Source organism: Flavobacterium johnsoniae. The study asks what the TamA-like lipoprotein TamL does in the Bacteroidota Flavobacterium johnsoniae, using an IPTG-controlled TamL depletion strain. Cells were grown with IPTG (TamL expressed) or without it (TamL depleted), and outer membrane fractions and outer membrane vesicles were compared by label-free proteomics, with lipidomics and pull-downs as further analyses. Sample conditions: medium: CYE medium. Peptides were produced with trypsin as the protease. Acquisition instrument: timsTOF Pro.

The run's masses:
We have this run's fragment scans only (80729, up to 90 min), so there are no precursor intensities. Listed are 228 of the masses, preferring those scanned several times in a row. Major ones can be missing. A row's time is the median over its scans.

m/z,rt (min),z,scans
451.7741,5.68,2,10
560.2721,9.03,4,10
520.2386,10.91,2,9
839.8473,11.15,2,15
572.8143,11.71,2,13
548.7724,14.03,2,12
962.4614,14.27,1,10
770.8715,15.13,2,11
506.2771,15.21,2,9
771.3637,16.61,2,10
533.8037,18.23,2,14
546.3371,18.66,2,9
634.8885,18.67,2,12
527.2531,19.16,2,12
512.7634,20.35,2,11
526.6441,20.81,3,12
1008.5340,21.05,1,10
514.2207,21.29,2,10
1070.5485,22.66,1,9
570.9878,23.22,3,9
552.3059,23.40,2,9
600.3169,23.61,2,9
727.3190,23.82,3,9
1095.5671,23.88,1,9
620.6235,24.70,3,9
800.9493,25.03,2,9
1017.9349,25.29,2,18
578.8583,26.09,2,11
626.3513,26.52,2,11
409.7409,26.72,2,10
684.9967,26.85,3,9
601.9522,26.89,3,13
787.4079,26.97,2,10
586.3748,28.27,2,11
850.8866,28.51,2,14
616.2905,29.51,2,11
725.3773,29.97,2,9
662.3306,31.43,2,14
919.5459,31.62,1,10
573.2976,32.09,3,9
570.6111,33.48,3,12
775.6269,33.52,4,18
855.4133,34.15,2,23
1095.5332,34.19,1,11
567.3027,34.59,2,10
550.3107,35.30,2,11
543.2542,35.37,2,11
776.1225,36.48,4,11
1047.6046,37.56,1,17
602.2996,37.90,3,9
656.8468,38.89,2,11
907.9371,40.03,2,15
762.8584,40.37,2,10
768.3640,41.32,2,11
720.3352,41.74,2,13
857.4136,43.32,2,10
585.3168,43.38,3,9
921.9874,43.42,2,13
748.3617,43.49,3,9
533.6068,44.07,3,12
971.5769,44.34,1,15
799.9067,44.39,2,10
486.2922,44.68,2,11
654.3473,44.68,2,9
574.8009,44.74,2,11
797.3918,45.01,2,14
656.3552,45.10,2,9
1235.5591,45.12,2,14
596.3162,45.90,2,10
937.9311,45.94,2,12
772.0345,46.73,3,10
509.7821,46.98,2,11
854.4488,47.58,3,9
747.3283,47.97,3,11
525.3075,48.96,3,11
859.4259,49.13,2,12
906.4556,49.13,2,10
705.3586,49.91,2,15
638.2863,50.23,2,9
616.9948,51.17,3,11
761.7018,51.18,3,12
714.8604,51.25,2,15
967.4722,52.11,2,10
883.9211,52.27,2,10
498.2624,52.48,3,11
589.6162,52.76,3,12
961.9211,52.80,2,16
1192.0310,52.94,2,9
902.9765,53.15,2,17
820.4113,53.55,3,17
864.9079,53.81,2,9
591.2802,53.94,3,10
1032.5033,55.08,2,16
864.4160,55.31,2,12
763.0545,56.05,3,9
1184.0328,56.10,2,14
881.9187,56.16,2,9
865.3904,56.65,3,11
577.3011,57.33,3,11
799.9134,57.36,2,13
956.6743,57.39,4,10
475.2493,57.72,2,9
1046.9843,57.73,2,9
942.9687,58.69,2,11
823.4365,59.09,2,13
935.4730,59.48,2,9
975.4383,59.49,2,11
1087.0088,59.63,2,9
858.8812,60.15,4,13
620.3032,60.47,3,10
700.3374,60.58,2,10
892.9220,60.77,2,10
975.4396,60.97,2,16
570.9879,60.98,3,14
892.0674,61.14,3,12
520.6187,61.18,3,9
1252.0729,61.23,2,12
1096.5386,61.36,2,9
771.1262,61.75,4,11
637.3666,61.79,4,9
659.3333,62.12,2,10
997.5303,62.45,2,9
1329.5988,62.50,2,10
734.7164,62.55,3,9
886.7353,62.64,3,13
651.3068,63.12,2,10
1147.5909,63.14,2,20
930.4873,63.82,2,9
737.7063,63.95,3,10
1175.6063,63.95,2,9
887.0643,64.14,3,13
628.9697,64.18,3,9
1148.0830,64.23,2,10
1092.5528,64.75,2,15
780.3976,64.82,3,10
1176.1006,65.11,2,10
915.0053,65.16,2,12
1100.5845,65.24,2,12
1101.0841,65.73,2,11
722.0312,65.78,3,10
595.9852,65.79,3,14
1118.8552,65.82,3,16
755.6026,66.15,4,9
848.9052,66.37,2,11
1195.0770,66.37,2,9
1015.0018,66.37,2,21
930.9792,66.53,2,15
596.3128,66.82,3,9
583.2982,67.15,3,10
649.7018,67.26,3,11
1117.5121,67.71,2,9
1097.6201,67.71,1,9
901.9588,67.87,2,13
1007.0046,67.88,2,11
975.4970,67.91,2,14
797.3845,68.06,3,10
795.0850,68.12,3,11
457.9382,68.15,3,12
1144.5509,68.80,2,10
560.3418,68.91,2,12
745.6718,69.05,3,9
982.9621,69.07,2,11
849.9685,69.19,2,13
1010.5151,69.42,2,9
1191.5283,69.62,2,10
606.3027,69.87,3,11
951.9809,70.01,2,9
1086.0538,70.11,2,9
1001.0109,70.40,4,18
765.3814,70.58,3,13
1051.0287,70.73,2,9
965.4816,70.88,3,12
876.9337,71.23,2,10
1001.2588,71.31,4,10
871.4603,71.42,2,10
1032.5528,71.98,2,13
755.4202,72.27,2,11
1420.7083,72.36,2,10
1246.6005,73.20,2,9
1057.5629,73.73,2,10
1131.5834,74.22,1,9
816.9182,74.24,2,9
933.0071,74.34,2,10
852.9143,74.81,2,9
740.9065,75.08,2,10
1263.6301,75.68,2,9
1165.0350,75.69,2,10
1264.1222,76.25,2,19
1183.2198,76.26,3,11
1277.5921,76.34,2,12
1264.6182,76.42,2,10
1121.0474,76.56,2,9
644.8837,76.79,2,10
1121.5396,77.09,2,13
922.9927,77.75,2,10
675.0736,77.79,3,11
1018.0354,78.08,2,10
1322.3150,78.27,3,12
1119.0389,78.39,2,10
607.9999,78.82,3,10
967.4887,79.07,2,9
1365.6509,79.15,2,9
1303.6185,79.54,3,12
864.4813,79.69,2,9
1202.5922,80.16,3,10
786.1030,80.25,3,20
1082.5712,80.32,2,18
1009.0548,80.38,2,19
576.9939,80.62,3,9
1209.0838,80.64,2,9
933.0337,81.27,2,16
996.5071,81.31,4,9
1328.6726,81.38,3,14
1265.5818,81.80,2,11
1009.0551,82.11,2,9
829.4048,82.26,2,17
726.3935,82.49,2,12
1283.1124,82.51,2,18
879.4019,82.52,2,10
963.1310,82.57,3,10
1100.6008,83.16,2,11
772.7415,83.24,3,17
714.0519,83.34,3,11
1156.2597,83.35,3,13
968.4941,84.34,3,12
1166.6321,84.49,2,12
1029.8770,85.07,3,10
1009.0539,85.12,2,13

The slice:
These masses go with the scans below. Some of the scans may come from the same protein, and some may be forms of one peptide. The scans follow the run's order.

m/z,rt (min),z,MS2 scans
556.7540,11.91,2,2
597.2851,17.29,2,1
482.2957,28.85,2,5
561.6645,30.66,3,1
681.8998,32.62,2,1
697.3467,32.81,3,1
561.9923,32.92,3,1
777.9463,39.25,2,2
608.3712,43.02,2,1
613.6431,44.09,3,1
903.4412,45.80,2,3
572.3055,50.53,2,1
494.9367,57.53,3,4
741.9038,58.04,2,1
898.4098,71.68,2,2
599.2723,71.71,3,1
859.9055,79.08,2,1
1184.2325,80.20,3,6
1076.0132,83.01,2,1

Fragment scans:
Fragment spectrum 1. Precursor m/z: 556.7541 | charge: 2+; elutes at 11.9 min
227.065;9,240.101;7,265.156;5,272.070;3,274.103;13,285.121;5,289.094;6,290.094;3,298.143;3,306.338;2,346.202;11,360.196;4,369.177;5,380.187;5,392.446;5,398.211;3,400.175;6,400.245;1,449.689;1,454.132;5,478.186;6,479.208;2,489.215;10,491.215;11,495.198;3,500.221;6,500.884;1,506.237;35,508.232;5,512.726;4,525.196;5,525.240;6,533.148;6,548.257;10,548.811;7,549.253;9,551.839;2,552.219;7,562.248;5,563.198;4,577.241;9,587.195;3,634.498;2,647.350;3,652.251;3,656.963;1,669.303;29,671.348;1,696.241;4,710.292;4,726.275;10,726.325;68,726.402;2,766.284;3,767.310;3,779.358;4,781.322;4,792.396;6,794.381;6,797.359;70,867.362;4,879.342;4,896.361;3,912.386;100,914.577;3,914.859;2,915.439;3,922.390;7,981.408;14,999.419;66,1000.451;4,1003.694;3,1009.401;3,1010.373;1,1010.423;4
Fragment annotation: 506.237 (y4) | 669.303 (y5) | 726.325 (y6) | 797.359 (y7) | 912.386 (y8) | 999.419 (y9) | 767.310 (b7) | 489.215 (y4-NH3) | 981.408 (y9-H2O) | 491.215 (y9-H2O 2+) | 298.143 (b3-H2O) | 369.177 (b4-H2O) | 274.103 (SDA internal) | 289.094 (C[+57.0215]Q internal)
Best candidate: LSDAGYC[+57.0215]QAK
Reliability: 99%
Alternatives: none close

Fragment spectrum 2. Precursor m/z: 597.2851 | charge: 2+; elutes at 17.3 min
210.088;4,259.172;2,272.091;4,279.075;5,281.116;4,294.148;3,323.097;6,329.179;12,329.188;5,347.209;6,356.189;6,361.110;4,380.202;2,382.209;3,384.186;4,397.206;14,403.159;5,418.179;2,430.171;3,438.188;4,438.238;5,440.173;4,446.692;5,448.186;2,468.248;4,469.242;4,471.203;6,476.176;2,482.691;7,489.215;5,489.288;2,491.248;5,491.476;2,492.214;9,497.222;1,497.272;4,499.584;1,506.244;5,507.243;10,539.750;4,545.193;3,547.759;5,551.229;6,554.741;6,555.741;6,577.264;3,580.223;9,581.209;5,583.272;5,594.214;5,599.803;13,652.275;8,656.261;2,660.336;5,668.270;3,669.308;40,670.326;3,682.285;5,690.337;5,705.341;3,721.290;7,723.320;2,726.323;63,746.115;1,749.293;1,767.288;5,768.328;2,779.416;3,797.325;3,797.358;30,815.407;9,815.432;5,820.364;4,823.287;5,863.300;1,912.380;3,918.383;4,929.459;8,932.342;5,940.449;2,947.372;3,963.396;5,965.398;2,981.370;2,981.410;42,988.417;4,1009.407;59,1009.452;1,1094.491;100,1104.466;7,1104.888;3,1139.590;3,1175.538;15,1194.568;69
Against scan 1, the neutral mass is about 81.06 Da heavier. Recurring here: that scan's y4, y5, y6, y7 and y8.
Fragment annotation: 506.244 (y4) | 669.308 (y5) | 726.323 (y6) | 797.358 (y7) | 912.380 (y8) | 981.410 (y9) | 1094.491 (y10) | 547.759 (y10 2+) | 397.206 (b4) | 468.248 (b5) | 329.179 (y3-NH3) | 489.215 (y4-NH3) | 652.275 (y5-NH3) | 448.186 (y8-NH3 2+) | 963.396 (y9-H2O) | 482.691 (y9-NH3 2+) | 670.326 (b7-H2O)
Best candidate: VLS[-18.0106]DAGYC[+57.0215]QAK
Reliability: 80%
Alternatives: VLSD[-18.0106]AGYC[+57.0215]QAK (10%)
Localization is not certain.

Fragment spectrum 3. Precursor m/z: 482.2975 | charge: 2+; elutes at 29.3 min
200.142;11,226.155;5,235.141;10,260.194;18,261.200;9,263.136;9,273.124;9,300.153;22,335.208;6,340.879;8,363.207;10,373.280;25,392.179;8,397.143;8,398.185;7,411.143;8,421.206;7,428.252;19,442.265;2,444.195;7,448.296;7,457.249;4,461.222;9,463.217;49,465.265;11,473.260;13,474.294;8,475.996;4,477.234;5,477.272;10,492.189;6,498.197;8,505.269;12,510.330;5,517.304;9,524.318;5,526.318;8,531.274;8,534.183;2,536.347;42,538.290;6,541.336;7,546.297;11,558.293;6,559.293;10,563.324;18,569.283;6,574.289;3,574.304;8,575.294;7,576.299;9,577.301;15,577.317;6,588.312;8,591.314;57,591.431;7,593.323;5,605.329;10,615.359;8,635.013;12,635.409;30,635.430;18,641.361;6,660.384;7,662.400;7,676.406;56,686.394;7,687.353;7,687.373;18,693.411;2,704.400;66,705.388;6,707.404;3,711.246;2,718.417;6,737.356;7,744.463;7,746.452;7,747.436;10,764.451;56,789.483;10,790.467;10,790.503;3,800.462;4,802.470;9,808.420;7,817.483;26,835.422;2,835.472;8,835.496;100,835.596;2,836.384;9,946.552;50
Fragment annotation: 260.194 (y2) | 373.280 (y3) | 536.347 (y4) | 635.409 (y5) | 764.451 (y6) | 835.496 (y7) | 200.142 (b2) | 428.252 (b4) | 591.314 (b5) | 704.400 (b6) | 817.483 (b7) | 746.452 (y6-H2O) | 747.436 (y6-NH3) | 574.289 (b5-NH3) | 686.394 (b6-H2O) | 687.373 (b6-NH3) | 800.462 (b7-NH3) | 676.406 (a6) | 789.483 (a7) | 300.153 (AEV internal) | 392.179 (EVY internal) | 463.217 (AEVY internal) | 505.269 (EVYI internal)
Best candidate: KAEVYILK
Reliability: 99%
Alternatives: none close

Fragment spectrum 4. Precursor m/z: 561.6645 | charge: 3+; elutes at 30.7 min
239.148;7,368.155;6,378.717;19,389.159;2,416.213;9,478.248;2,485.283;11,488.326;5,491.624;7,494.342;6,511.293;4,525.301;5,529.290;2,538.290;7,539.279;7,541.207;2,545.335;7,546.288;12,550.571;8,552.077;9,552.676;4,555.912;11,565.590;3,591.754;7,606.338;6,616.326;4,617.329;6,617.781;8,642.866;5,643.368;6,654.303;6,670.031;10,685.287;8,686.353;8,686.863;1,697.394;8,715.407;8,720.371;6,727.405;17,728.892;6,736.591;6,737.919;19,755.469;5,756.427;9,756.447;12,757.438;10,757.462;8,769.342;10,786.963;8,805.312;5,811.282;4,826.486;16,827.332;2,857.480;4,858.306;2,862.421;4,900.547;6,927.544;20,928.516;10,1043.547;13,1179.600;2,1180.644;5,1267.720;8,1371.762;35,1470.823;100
Fragment annotation: 488.326 (y4) | 545.335 (y5) | 756.427 (y7) | 378.717 (y7 2+) | 857.480 (y8) | 928.516 (y9) | 1043.547 (y10) | 642.866 (y12 2+) | 1371.762 (y13) | 1470.823 (y14) | 755.469 (b7) | 927.544 (b9) | 1267.720 (y12-NH3) | 727.405 (y14-NH3 2+) | 494.342 (b5-H2O) | 416.213 (KDAT internal) | 643.368 (y12 2+ 13C)
Best candidate: IVVSIKDATPNGNVKK
Reliability: 99%
Alternatives: none close

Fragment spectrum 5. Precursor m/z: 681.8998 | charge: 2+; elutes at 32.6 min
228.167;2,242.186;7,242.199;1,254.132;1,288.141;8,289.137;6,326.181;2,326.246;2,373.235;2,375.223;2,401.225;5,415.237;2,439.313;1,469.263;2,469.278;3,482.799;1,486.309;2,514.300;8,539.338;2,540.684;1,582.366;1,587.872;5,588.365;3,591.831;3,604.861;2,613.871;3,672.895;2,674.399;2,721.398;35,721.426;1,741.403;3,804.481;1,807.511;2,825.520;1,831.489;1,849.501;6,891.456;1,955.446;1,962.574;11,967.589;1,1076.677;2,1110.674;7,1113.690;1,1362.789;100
Fragment annotation: 721.398 (y7) | 849.501 (y8) | 962.574 (y9) | 587.872 (y11 2+) | 288.141 (b3) | 401.225 (b4) | 514.300 (b5) | 1110.674 (b11) | 831.489 (y8-H2O) | 672.895 (precursor-H2O 2+) | 326.246 (VII internal) | 469.278 (PGSVK internal)
Best candidate: GMVIIKPGSVKPH
Reliability: 99%
Alternatives: none close

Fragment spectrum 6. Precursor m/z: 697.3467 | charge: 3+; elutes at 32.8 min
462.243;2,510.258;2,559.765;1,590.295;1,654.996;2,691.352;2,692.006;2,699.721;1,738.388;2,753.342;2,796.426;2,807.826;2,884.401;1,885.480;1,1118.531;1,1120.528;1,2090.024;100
Fragment annotation: 590.295 (y5) | 753.342 (y6) | 1118.531 (y9) | 559.765 (y9 2+) | 885.480 (b8) | 691.352 (precursor-H2O 3+) | 2090.024 (precursor)
Best candidate: ERGITINTSHVEYETANR
Reliability: 60%
Alternatives: none close

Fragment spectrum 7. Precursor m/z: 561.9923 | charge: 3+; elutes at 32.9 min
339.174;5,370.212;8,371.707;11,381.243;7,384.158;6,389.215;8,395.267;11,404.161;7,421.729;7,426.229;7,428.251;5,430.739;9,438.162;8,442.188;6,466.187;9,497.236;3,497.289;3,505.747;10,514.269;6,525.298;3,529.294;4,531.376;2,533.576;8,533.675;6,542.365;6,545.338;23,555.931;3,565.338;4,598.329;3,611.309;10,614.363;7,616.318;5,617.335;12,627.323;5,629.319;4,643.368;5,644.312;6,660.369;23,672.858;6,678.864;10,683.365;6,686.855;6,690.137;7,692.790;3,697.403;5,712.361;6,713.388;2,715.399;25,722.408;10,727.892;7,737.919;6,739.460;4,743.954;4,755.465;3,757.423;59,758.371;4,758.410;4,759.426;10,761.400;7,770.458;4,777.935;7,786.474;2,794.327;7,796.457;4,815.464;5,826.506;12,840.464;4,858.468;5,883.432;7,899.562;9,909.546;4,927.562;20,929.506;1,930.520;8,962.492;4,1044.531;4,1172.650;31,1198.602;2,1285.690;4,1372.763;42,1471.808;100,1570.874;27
Relative to scan 4, the neutral mass is about 0.98 Da heavier. Recurring here: scan 4's b7, b9 and y5. Shifted by that mass, divided by the ion's charge: that scan's y7 to 757.423, y8 to 858.468, y9 to 929.506, y10 to 1044.531, y12 2+ to 643.368.
Fragment annotation: 545.338 (y5) | 660.369 (y6) | 757.423 (y7) | 858.468 (y8) | 929.506 (y9) | 1044.531 (y10) | 1172.650 (y11) | 1285.690 (y12) | 643.368 (y12 2+) | 1372.763 (y13) | 1471.808 (y14) | 1570.874 (y15) | 755.465 (b7) | 826.506 (b8) | 927.562 (b9) | 840.464 (y8-H2O) | 727.892 (y14-NH3 2+) | 381.243 (b4-H2O) | 909.546 (b9-H2O) | 899.562 (a9) | 428.251 (IKDA internal)
Best candidate: IVVSIKDATPN[+0.9840]GNVKK
Reliability: 95%
Alternatives: none close

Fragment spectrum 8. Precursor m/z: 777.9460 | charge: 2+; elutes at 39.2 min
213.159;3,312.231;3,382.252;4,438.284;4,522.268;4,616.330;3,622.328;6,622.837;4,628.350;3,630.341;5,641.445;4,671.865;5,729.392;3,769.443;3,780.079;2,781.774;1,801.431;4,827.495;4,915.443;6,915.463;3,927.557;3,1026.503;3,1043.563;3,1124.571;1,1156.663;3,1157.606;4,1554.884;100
Against scan 4, the neutral mass is about 128.09 Da lighter. Recurring here: that scan's b9. Shifted by that mass: that scan's y8 to 729.392 (y7 here), y10 to 915.463 (y9 here).
Fragment annotation: 628.350 (y6) | 729.392 (y7) | 915.463 (y9) | 1043.563 (y10) | 522.268 (y10 2+) | 622.328 (y12 2+) | 671.865 (y13 2+) | 213.159 (b2) | 312.231 (b3) | 927.557 (b9) | 1026.503 (y10-NH3) | 769.443 (precursor-NH3 2+) | 1554.884 (precursor)
Best candidate: IVVSIKDATPNGNVK
Reliability: 90%
Alternatives: none close

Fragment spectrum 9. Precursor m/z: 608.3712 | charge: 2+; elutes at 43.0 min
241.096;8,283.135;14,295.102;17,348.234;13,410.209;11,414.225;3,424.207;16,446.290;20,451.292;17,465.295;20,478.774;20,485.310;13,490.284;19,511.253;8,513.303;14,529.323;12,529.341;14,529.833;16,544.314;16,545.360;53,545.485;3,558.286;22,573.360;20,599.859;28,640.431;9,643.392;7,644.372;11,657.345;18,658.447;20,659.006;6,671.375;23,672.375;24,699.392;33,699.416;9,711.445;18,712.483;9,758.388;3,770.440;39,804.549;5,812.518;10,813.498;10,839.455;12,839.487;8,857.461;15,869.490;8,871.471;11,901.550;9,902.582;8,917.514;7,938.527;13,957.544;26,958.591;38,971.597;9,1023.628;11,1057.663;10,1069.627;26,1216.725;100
Fragment annotation: 446.290 (y4) | 545.360 (y5) | 658.447 (y6) | 451.292 (y8 2+) | 958.591 (y9) | 1057.663 (y10) | 529.341 (y10 2+) | 558.286 (b6) | 671.375 (b7) | 770.440 (b8) | 478.774 (b10 2+) | 1069.627 (b11) | 640.431 (y6-H2O) | 938.527 (b10-H2O) | 599.859 (precursor-NH3 2+)
Best candidate: ASVGDKIVVSIK
Reliability: 99%
Alternatives: none close

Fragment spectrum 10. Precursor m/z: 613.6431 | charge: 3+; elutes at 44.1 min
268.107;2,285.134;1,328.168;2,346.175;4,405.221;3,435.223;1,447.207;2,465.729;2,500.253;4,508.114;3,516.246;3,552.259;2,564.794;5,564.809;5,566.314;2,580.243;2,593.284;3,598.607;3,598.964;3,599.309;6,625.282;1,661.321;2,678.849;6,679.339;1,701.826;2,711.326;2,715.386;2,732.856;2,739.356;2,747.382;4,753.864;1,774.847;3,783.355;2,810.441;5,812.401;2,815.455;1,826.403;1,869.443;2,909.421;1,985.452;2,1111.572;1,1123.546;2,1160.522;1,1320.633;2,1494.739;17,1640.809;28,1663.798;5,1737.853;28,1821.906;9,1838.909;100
Fragment annotation: 405.221 (y6 2+) | 564.794 (y8 2+) | 678.849 (y10 2+) | 747.382 (y11 2+) | 1640.809 (y12) | 1737.853 (y13) | 869.443 (y13 2+) | 346.175 (b3) | 711.326 (b6) | 701.826 (b11 2+) | 783.355 (b12 2+) | 1111.572 (y8-NH3) | 812.401 (y12-NH3 2+) | 328.168 (b3-H2O) | 580.243 (b5-NH3) | 774.847 (b12-NH3 2+) | 1838.909 (precursor)
Best candidate: TPFHNNYRPQFYVR
Reliability: 99%
Alternatives: none close

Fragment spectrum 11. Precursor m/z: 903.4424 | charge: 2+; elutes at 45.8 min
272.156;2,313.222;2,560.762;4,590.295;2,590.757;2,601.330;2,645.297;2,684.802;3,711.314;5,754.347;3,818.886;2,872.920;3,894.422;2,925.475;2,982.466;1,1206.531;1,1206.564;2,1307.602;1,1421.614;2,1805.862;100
Fragment annotation: 754.347 (y6) | 982.466 (y8) | 1206.531 (y10) | 1307.602 (y11) | 1421.614 (y12) | 711.314 (y12 2+) | 272.156 (b3) | 645.297 (y11-H2O 2+) | 894.422 (precursor-H2O 2+) | 1805.862 (precursor)
Best candidate: GITINTSHVEYETAN[+0.9840]R
Reliability: 40%
Alternatives: none close

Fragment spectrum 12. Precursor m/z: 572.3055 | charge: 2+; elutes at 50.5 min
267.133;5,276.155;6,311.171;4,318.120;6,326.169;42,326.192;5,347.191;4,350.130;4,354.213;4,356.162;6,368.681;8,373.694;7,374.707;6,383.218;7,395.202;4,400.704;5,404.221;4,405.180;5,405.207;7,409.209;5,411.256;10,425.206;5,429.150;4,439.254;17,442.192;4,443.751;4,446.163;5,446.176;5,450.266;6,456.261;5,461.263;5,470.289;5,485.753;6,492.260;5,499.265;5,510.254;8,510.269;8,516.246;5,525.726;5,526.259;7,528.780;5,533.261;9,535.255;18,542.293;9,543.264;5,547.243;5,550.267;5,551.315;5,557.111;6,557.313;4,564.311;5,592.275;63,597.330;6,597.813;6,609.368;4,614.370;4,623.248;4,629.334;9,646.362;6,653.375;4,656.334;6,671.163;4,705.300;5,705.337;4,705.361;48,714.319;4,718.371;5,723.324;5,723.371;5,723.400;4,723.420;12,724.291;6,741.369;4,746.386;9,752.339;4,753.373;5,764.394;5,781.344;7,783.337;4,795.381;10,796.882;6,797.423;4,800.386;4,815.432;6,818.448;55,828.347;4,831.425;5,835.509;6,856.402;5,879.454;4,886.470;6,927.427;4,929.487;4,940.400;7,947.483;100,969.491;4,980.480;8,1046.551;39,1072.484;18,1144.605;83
Fragment annotation: 276.155 (y2) | 347.191 (y3) | 404.221 (y4) | 535.255 (y5) | 592.275 (y6) | 705.361 (y7) | 818.448 (y8) | 947.483 (y9) | 1046.551 (y10) | 326.169 (b3) | 439.254 (b4) | 609.368 (b6) | 797.423 (b8) | 929.487 (y9-H2O)
Best candidate: PVEIIGMGAEK
Reliability: 99%
Alternatives: none close

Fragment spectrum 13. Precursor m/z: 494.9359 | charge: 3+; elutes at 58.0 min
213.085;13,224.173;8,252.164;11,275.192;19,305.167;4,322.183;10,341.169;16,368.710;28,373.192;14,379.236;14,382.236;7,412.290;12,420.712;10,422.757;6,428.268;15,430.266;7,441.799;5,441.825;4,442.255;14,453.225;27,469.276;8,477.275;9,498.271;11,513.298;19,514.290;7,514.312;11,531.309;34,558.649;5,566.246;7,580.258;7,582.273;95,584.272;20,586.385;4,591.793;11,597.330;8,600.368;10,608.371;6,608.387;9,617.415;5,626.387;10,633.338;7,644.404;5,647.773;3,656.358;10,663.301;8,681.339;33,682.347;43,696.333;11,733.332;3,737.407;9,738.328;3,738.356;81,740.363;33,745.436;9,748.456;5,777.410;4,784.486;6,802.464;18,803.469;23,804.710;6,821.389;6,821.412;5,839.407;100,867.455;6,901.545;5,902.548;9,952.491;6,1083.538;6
Fragment annotation: 322.183 (y2) | 453.225 (y3) | 582.273 (y4) | 681.339 (y5) | 341.169 (y5 2+) | 738.356 (y6) | 839.407 (y7) | 952.491 (y8) | 430.266 (b4) | 531.309 (b5) | 644.404 (b6) | 745.436 (b7) | 802.464 (b8) | 901.545 (b9) | 821.389 (y7-H2O) | 224.173 (b2-H2O) | 513.298 (b5-H2O) | 514.290 (b5-NH3) | 626.387 (b6-H2O)
Best candidate: KLTSTITGVEMFR
Reliability: 99%
Alternatives: none close

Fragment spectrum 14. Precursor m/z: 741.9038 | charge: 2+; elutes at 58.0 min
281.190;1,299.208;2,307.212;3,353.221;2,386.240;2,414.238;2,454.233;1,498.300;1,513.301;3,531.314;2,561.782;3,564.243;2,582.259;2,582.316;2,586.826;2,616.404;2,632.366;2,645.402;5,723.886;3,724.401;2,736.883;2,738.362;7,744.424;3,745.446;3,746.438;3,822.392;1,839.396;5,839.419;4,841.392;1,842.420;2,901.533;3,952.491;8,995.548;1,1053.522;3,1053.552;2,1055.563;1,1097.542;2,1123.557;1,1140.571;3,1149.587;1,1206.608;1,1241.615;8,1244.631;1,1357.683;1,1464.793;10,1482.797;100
Same neutral mass as scan 13, at another charge and at about the same time. The peaks in common include scan 13's b5, b7, b9, y6, y7 and y8.
Fragment annotation: 738.362 (y6) | 839.419 (y7) | 952.491 (y8) | 1053.552 (y9) | 1140.571 (y10) | 1241.615 (y11) | 531.314 (b5) | 745.446 (b7) | 901.533 (b9) | 822.392 (y7-NH3) | 1123.557 (y10-NH3) | 561.782 (y10-H2O 2+) | 513.301 (b5-H2O) | 1482.797 (precursor)
Best candidate: KLTSTITGVEMFR
Reliability: 99%
Alternatives: none close

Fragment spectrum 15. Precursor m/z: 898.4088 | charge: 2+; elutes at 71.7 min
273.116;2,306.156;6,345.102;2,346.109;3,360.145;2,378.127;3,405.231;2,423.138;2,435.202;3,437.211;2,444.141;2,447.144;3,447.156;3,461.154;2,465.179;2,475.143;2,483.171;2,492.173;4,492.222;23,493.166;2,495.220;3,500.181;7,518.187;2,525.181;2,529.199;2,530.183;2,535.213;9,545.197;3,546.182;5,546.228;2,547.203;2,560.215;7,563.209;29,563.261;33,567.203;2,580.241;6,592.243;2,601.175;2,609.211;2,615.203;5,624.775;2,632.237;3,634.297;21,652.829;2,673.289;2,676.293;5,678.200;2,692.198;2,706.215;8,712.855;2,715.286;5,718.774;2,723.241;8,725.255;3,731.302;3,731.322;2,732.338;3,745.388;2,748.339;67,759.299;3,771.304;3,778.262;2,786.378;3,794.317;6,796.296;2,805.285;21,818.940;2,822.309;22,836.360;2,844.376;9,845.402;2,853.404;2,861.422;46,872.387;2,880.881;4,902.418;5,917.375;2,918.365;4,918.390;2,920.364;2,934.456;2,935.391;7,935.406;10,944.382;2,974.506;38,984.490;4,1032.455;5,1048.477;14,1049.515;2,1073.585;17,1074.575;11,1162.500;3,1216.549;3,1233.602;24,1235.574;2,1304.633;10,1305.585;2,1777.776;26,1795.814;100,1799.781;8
Fragment annotation: 306.156 (y2) | 435.202 (y3) | 492.222 (y4) | 563.261 (y5) | 634.297 (y6) | 748.339 (y7) | 861.422 (y8) | 974.506 (y9) | 1073.585 (y10) | 1233.602 (y11) | 1304.633 (y12) | 652.829 (y12 2+) | 378.127 (b3) | 492.173 (b4) | 563.209 (b5) | 723.241 (b6) | 822.309 (b7) | 935.391 (b8) | 1048.477 (b9) | 546.228 (y5-NH3) | 731.322 (y7-NH3) | 475.143 (b4-NH3) | 545.197 (b5-H2O) | 546.182 (b5-NH3) | 706.215 (b6-NH3) | 805.285 (b7-NH3) | 917.375 (b8-H2O) | 918.365 (b8-NH3) | 535.213 (a5) | 794.317 (a7) | 1795.814 (precursor) | 345.102 (DDN internal)
Best candidate: FDDNAC[+57.0215]VLLNAAGEMR
Reliability: 99%
Alternatives: none close

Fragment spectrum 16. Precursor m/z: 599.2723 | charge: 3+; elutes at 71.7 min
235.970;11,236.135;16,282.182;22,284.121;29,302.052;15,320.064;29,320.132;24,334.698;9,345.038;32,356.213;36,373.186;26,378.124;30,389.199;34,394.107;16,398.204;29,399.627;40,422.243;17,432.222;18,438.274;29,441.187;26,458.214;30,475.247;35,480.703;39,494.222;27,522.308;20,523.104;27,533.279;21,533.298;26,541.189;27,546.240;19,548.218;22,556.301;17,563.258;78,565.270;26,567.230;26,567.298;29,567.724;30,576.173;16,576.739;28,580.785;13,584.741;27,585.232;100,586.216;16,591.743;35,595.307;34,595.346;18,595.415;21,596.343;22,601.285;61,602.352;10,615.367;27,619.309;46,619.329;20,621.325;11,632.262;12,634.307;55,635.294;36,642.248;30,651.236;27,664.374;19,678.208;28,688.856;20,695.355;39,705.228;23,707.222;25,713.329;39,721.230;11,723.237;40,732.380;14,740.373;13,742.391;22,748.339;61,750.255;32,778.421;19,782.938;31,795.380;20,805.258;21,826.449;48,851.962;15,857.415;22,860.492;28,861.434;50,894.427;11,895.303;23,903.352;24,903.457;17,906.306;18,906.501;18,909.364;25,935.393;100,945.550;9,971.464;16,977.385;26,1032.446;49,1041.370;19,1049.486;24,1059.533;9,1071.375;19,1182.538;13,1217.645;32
Same neutral mass as scan 15, in a different charge state and at about the same time. The peaks in common include scan 15's b3, b6, b8, y5, y6, y7 and y8.
Fragment annotation: 563.258 (y5) | 634.307 (y6) | 748.339 (y7) | 861.434 (y8) | 378.124 (b3) | 723.237 (b6) | 935.393 (b8) | 546.240 (y5-NH3) | 705.228 (b6-H2O)
Best candidate: FDDNAC[+57.0215]VLLNAAGEMR
Reliability: 90%
Alternatives: none close

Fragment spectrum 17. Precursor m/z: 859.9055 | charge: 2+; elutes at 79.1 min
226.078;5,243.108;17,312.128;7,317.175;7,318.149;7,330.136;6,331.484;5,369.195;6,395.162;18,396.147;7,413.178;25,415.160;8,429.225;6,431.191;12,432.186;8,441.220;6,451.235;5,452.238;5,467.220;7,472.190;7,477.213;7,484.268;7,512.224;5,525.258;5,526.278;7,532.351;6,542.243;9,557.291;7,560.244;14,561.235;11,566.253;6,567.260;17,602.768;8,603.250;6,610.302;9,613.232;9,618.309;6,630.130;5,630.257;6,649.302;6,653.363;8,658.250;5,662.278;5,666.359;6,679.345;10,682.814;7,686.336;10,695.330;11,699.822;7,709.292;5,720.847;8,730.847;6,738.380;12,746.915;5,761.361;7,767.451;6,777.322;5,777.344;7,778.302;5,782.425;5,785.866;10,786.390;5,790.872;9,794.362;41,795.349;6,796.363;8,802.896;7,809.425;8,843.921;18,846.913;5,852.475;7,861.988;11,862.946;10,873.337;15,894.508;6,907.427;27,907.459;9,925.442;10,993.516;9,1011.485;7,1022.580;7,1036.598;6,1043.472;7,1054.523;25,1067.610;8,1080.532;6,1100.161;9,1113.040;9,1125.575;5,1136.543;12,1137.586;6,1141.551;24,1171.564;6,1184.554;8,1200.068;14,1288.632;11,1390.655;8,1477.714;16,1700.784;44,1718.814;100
Fragment annotation: 451.235 (y3) | 566.253 (y4) | 679.345 (y5) | 794.362 (y6) | 907.459 (y7) | 1054.523 (y8) | 1141.551 (y9) | 1288.632 (y10) | 695.330 (y11 2+) | 802.896 (y13 2+) | 243.108 (b2) | 330.136 (b3) | 431.191 (b4) | 925.442 (b8) | 777.344 (y6-NH3) | 686.336 (y11-H2O 2+) | 226.078 (b2-NH3) | 312.128 (b3-H2O) | 413.178 (b4-H2O) | 560.244 (b5-H2O) | 561.235 (b5-NH3) | 907.427 (b8-H2O) | 1136.543 (b10-NH3) | 1718.814 (precursor)
Best candidate: NQSTFSFLDLDFER
Reliability: 99%
Alternatives: none close

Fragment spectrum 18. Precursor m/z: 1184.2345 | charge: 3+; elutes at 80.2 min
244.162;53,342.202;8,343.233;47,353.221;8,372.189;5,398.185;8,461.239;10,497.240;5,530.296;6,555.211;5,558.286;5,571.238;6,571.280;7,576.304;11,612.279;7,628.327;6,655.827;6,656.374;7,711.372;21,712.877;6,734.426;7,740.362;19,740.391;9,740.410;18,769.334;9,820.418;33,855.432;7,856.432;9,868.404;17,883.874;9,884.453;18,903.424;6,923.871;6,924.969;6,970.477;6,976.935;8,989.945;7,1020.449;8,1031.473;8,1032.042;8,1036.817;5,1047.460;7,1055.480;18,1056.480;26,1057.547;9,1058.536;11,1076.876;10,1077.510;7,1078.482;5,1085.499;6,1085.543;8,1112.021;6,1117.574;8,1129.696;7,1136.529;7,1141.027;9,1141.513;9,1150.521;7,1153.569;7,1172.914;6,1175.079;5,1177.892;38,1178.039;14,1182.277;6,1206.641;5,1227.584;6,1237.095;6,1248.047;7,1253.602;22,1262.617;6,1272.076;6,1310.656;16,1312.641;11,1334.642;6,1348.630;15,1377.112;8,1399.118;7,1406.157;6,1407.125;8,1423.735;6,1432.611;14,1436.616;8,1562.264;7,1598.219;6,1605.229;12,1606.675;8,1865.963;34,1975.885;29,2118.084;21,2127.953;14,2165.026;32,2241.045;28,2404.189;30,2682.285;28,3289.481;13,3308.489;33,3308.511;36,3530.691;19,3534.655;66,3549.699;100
Fragment annotation: 244.162 (y2) | 343.233 (y3) | 740.410 (y6) | 855.432 (y7) | 1310.656 (y12) | 655.827 (y12 2+) | 1423.735 (y13) | 1865.963 (y18) | 1605.229 (y30 2+) | 342.202 (b3) | 576.304 (b5) | 868.404 (b7) | 1031.473 (b8) | 1432.611 (b12) | 2127.953 (b20) | 2241.045 (b21) | 924.969 (y18-NH3 2+) | 558.286 (b5-H2O) | 3289.481 (b31-H2O) | 353.221 (GPVV internal) | 372.189 (VQGS internal) | 398.185 (PNW internal)
Best candidate: DLLSFYEYDGDNGPVVQGSALGGLNNDPNWVPK
Reliability: 90%
Alternatives: none close

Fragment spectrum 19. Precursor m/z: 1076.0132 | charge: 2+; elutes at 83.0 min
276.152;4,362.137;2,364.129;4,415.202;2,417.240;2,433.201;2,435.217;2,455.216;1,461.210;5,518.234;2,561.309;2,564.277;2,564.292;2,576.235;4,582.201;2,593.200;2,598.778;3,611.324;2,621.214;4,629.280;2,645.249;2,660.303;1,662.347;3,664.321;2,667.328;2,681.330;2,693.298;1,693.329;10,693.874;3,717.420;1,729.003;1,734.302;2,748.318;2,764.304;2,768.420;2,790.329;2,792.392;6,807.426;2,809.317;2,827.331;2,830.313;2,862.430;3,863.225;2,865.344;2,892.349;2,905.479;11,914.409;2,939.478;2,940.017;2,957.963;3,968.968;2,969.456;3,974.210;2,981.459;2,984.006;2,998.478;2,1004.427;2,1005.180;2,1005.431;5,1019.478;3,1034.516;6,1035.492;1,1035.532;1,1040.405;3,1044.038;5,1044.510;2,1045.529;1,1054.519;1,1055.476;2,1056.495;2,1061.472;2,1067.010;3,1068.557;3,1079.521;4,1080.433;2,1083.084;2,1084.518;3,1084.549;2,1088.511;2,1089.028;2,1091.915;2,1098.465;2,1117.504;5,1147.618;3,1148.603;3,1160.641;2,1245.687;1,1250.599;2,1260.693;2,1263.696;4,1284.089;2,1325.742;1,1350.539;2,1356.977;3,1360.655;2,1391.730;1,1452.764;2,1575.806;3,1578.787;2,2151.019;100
Fragment annotation: 417.240 (y3) | 564.277 (y4) | 693.329 (y5) | 792.392 (y6) | 905.479 (y7) | 1034.516 (y8) | 1147.618 (y9) | 1260.693 (y10) | 1575.806 (y13) | 968.968 (y16 2+) | 362.137 (b3) | 461.210 (b4) | 576.235 (b5) | 1004.427 (b9) | 1117.504 (b10) | 1325.742 (y11-CH4SO) | 1067.010 (precursor-H2O 2+) | 2151.019 (precursor)
Best candidate: VDM[+15.9949]VDDAELLELVEM[+15.9949]EIR
Reliability: 99%
Alternatives: none close

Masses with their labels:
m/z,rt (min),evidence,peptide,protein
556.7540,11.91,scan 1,LSDAGYC[+57.0215]QAK,tuf
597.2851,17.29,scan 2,VLS[-18.0106]DAGYC[+57.0215]QAK (site uncertain),tuf
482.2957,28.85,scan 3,KAEVYILK,tuf
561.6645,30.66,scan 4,IVVSIKDATPNGNVKK,rplN
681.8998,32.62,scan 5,GMVIIKPGSVKPH,tuf
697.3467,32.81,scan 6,ERGITINTSHVEYETANR (uncertain),"tuf, if the peptide is right"
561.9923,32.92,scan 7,IVVSIKDATPN[+0.9840]GNVKK,rplN
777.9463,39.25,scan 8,IVVSIKDATPNGNVK,rplN
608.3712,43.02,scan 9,ASVGDKIVVSIK,rplN
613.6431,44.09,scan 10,TPFHNNYRPQFYVR,tuf
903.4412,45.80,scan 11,GITINTSHVEYETAN[+0.9840]R (only a guess),"tuf, if the peptide is right"
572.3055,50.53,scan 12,PVEIIGMGAEK,tuf
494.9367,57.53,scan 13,KLTSTITGVEMFR,tuf
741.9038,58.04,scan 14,KLTSTITGVEMFR,tuf
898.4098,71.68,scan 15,FDDNAC[+57.0215]VLLNAAGEMR,rplN
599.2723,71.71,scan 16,FDDNAC[+57.0215]VLLNAAGEMR,rplN
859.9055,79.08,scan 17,NQSTFSFLDLDFER,Uncharacterized protein (A0A1M5KWP4)
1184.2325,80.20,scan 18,DLLSFYEYDGDNGPVVQGSALGGLNNDPNWVPK,tuf
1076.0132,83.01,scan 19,VDM[+15.9949]VDDAELLELVEM[+15.9949]EIR,tuf

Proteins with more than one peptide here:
- Scans 1, 2, 3, 5, 10, 12, 13, 14, 18 and 19: 9 peptides of Elongation factor Tu (tuf, A5FIJ9). These scans cover residues 35-45, 138-188, 242-264, 291-303, 307-314 and 322-335 of its 395 residues. Scans 6 and 11 may belong here too.
- Scans 4, 7, 8, 9, 15 and 16: 4 peptides of Large ribosomal subunit protein uL14 (rplN, A5FMZ0). These scans cover residues 33-54 and 79-94 of its 122 residues.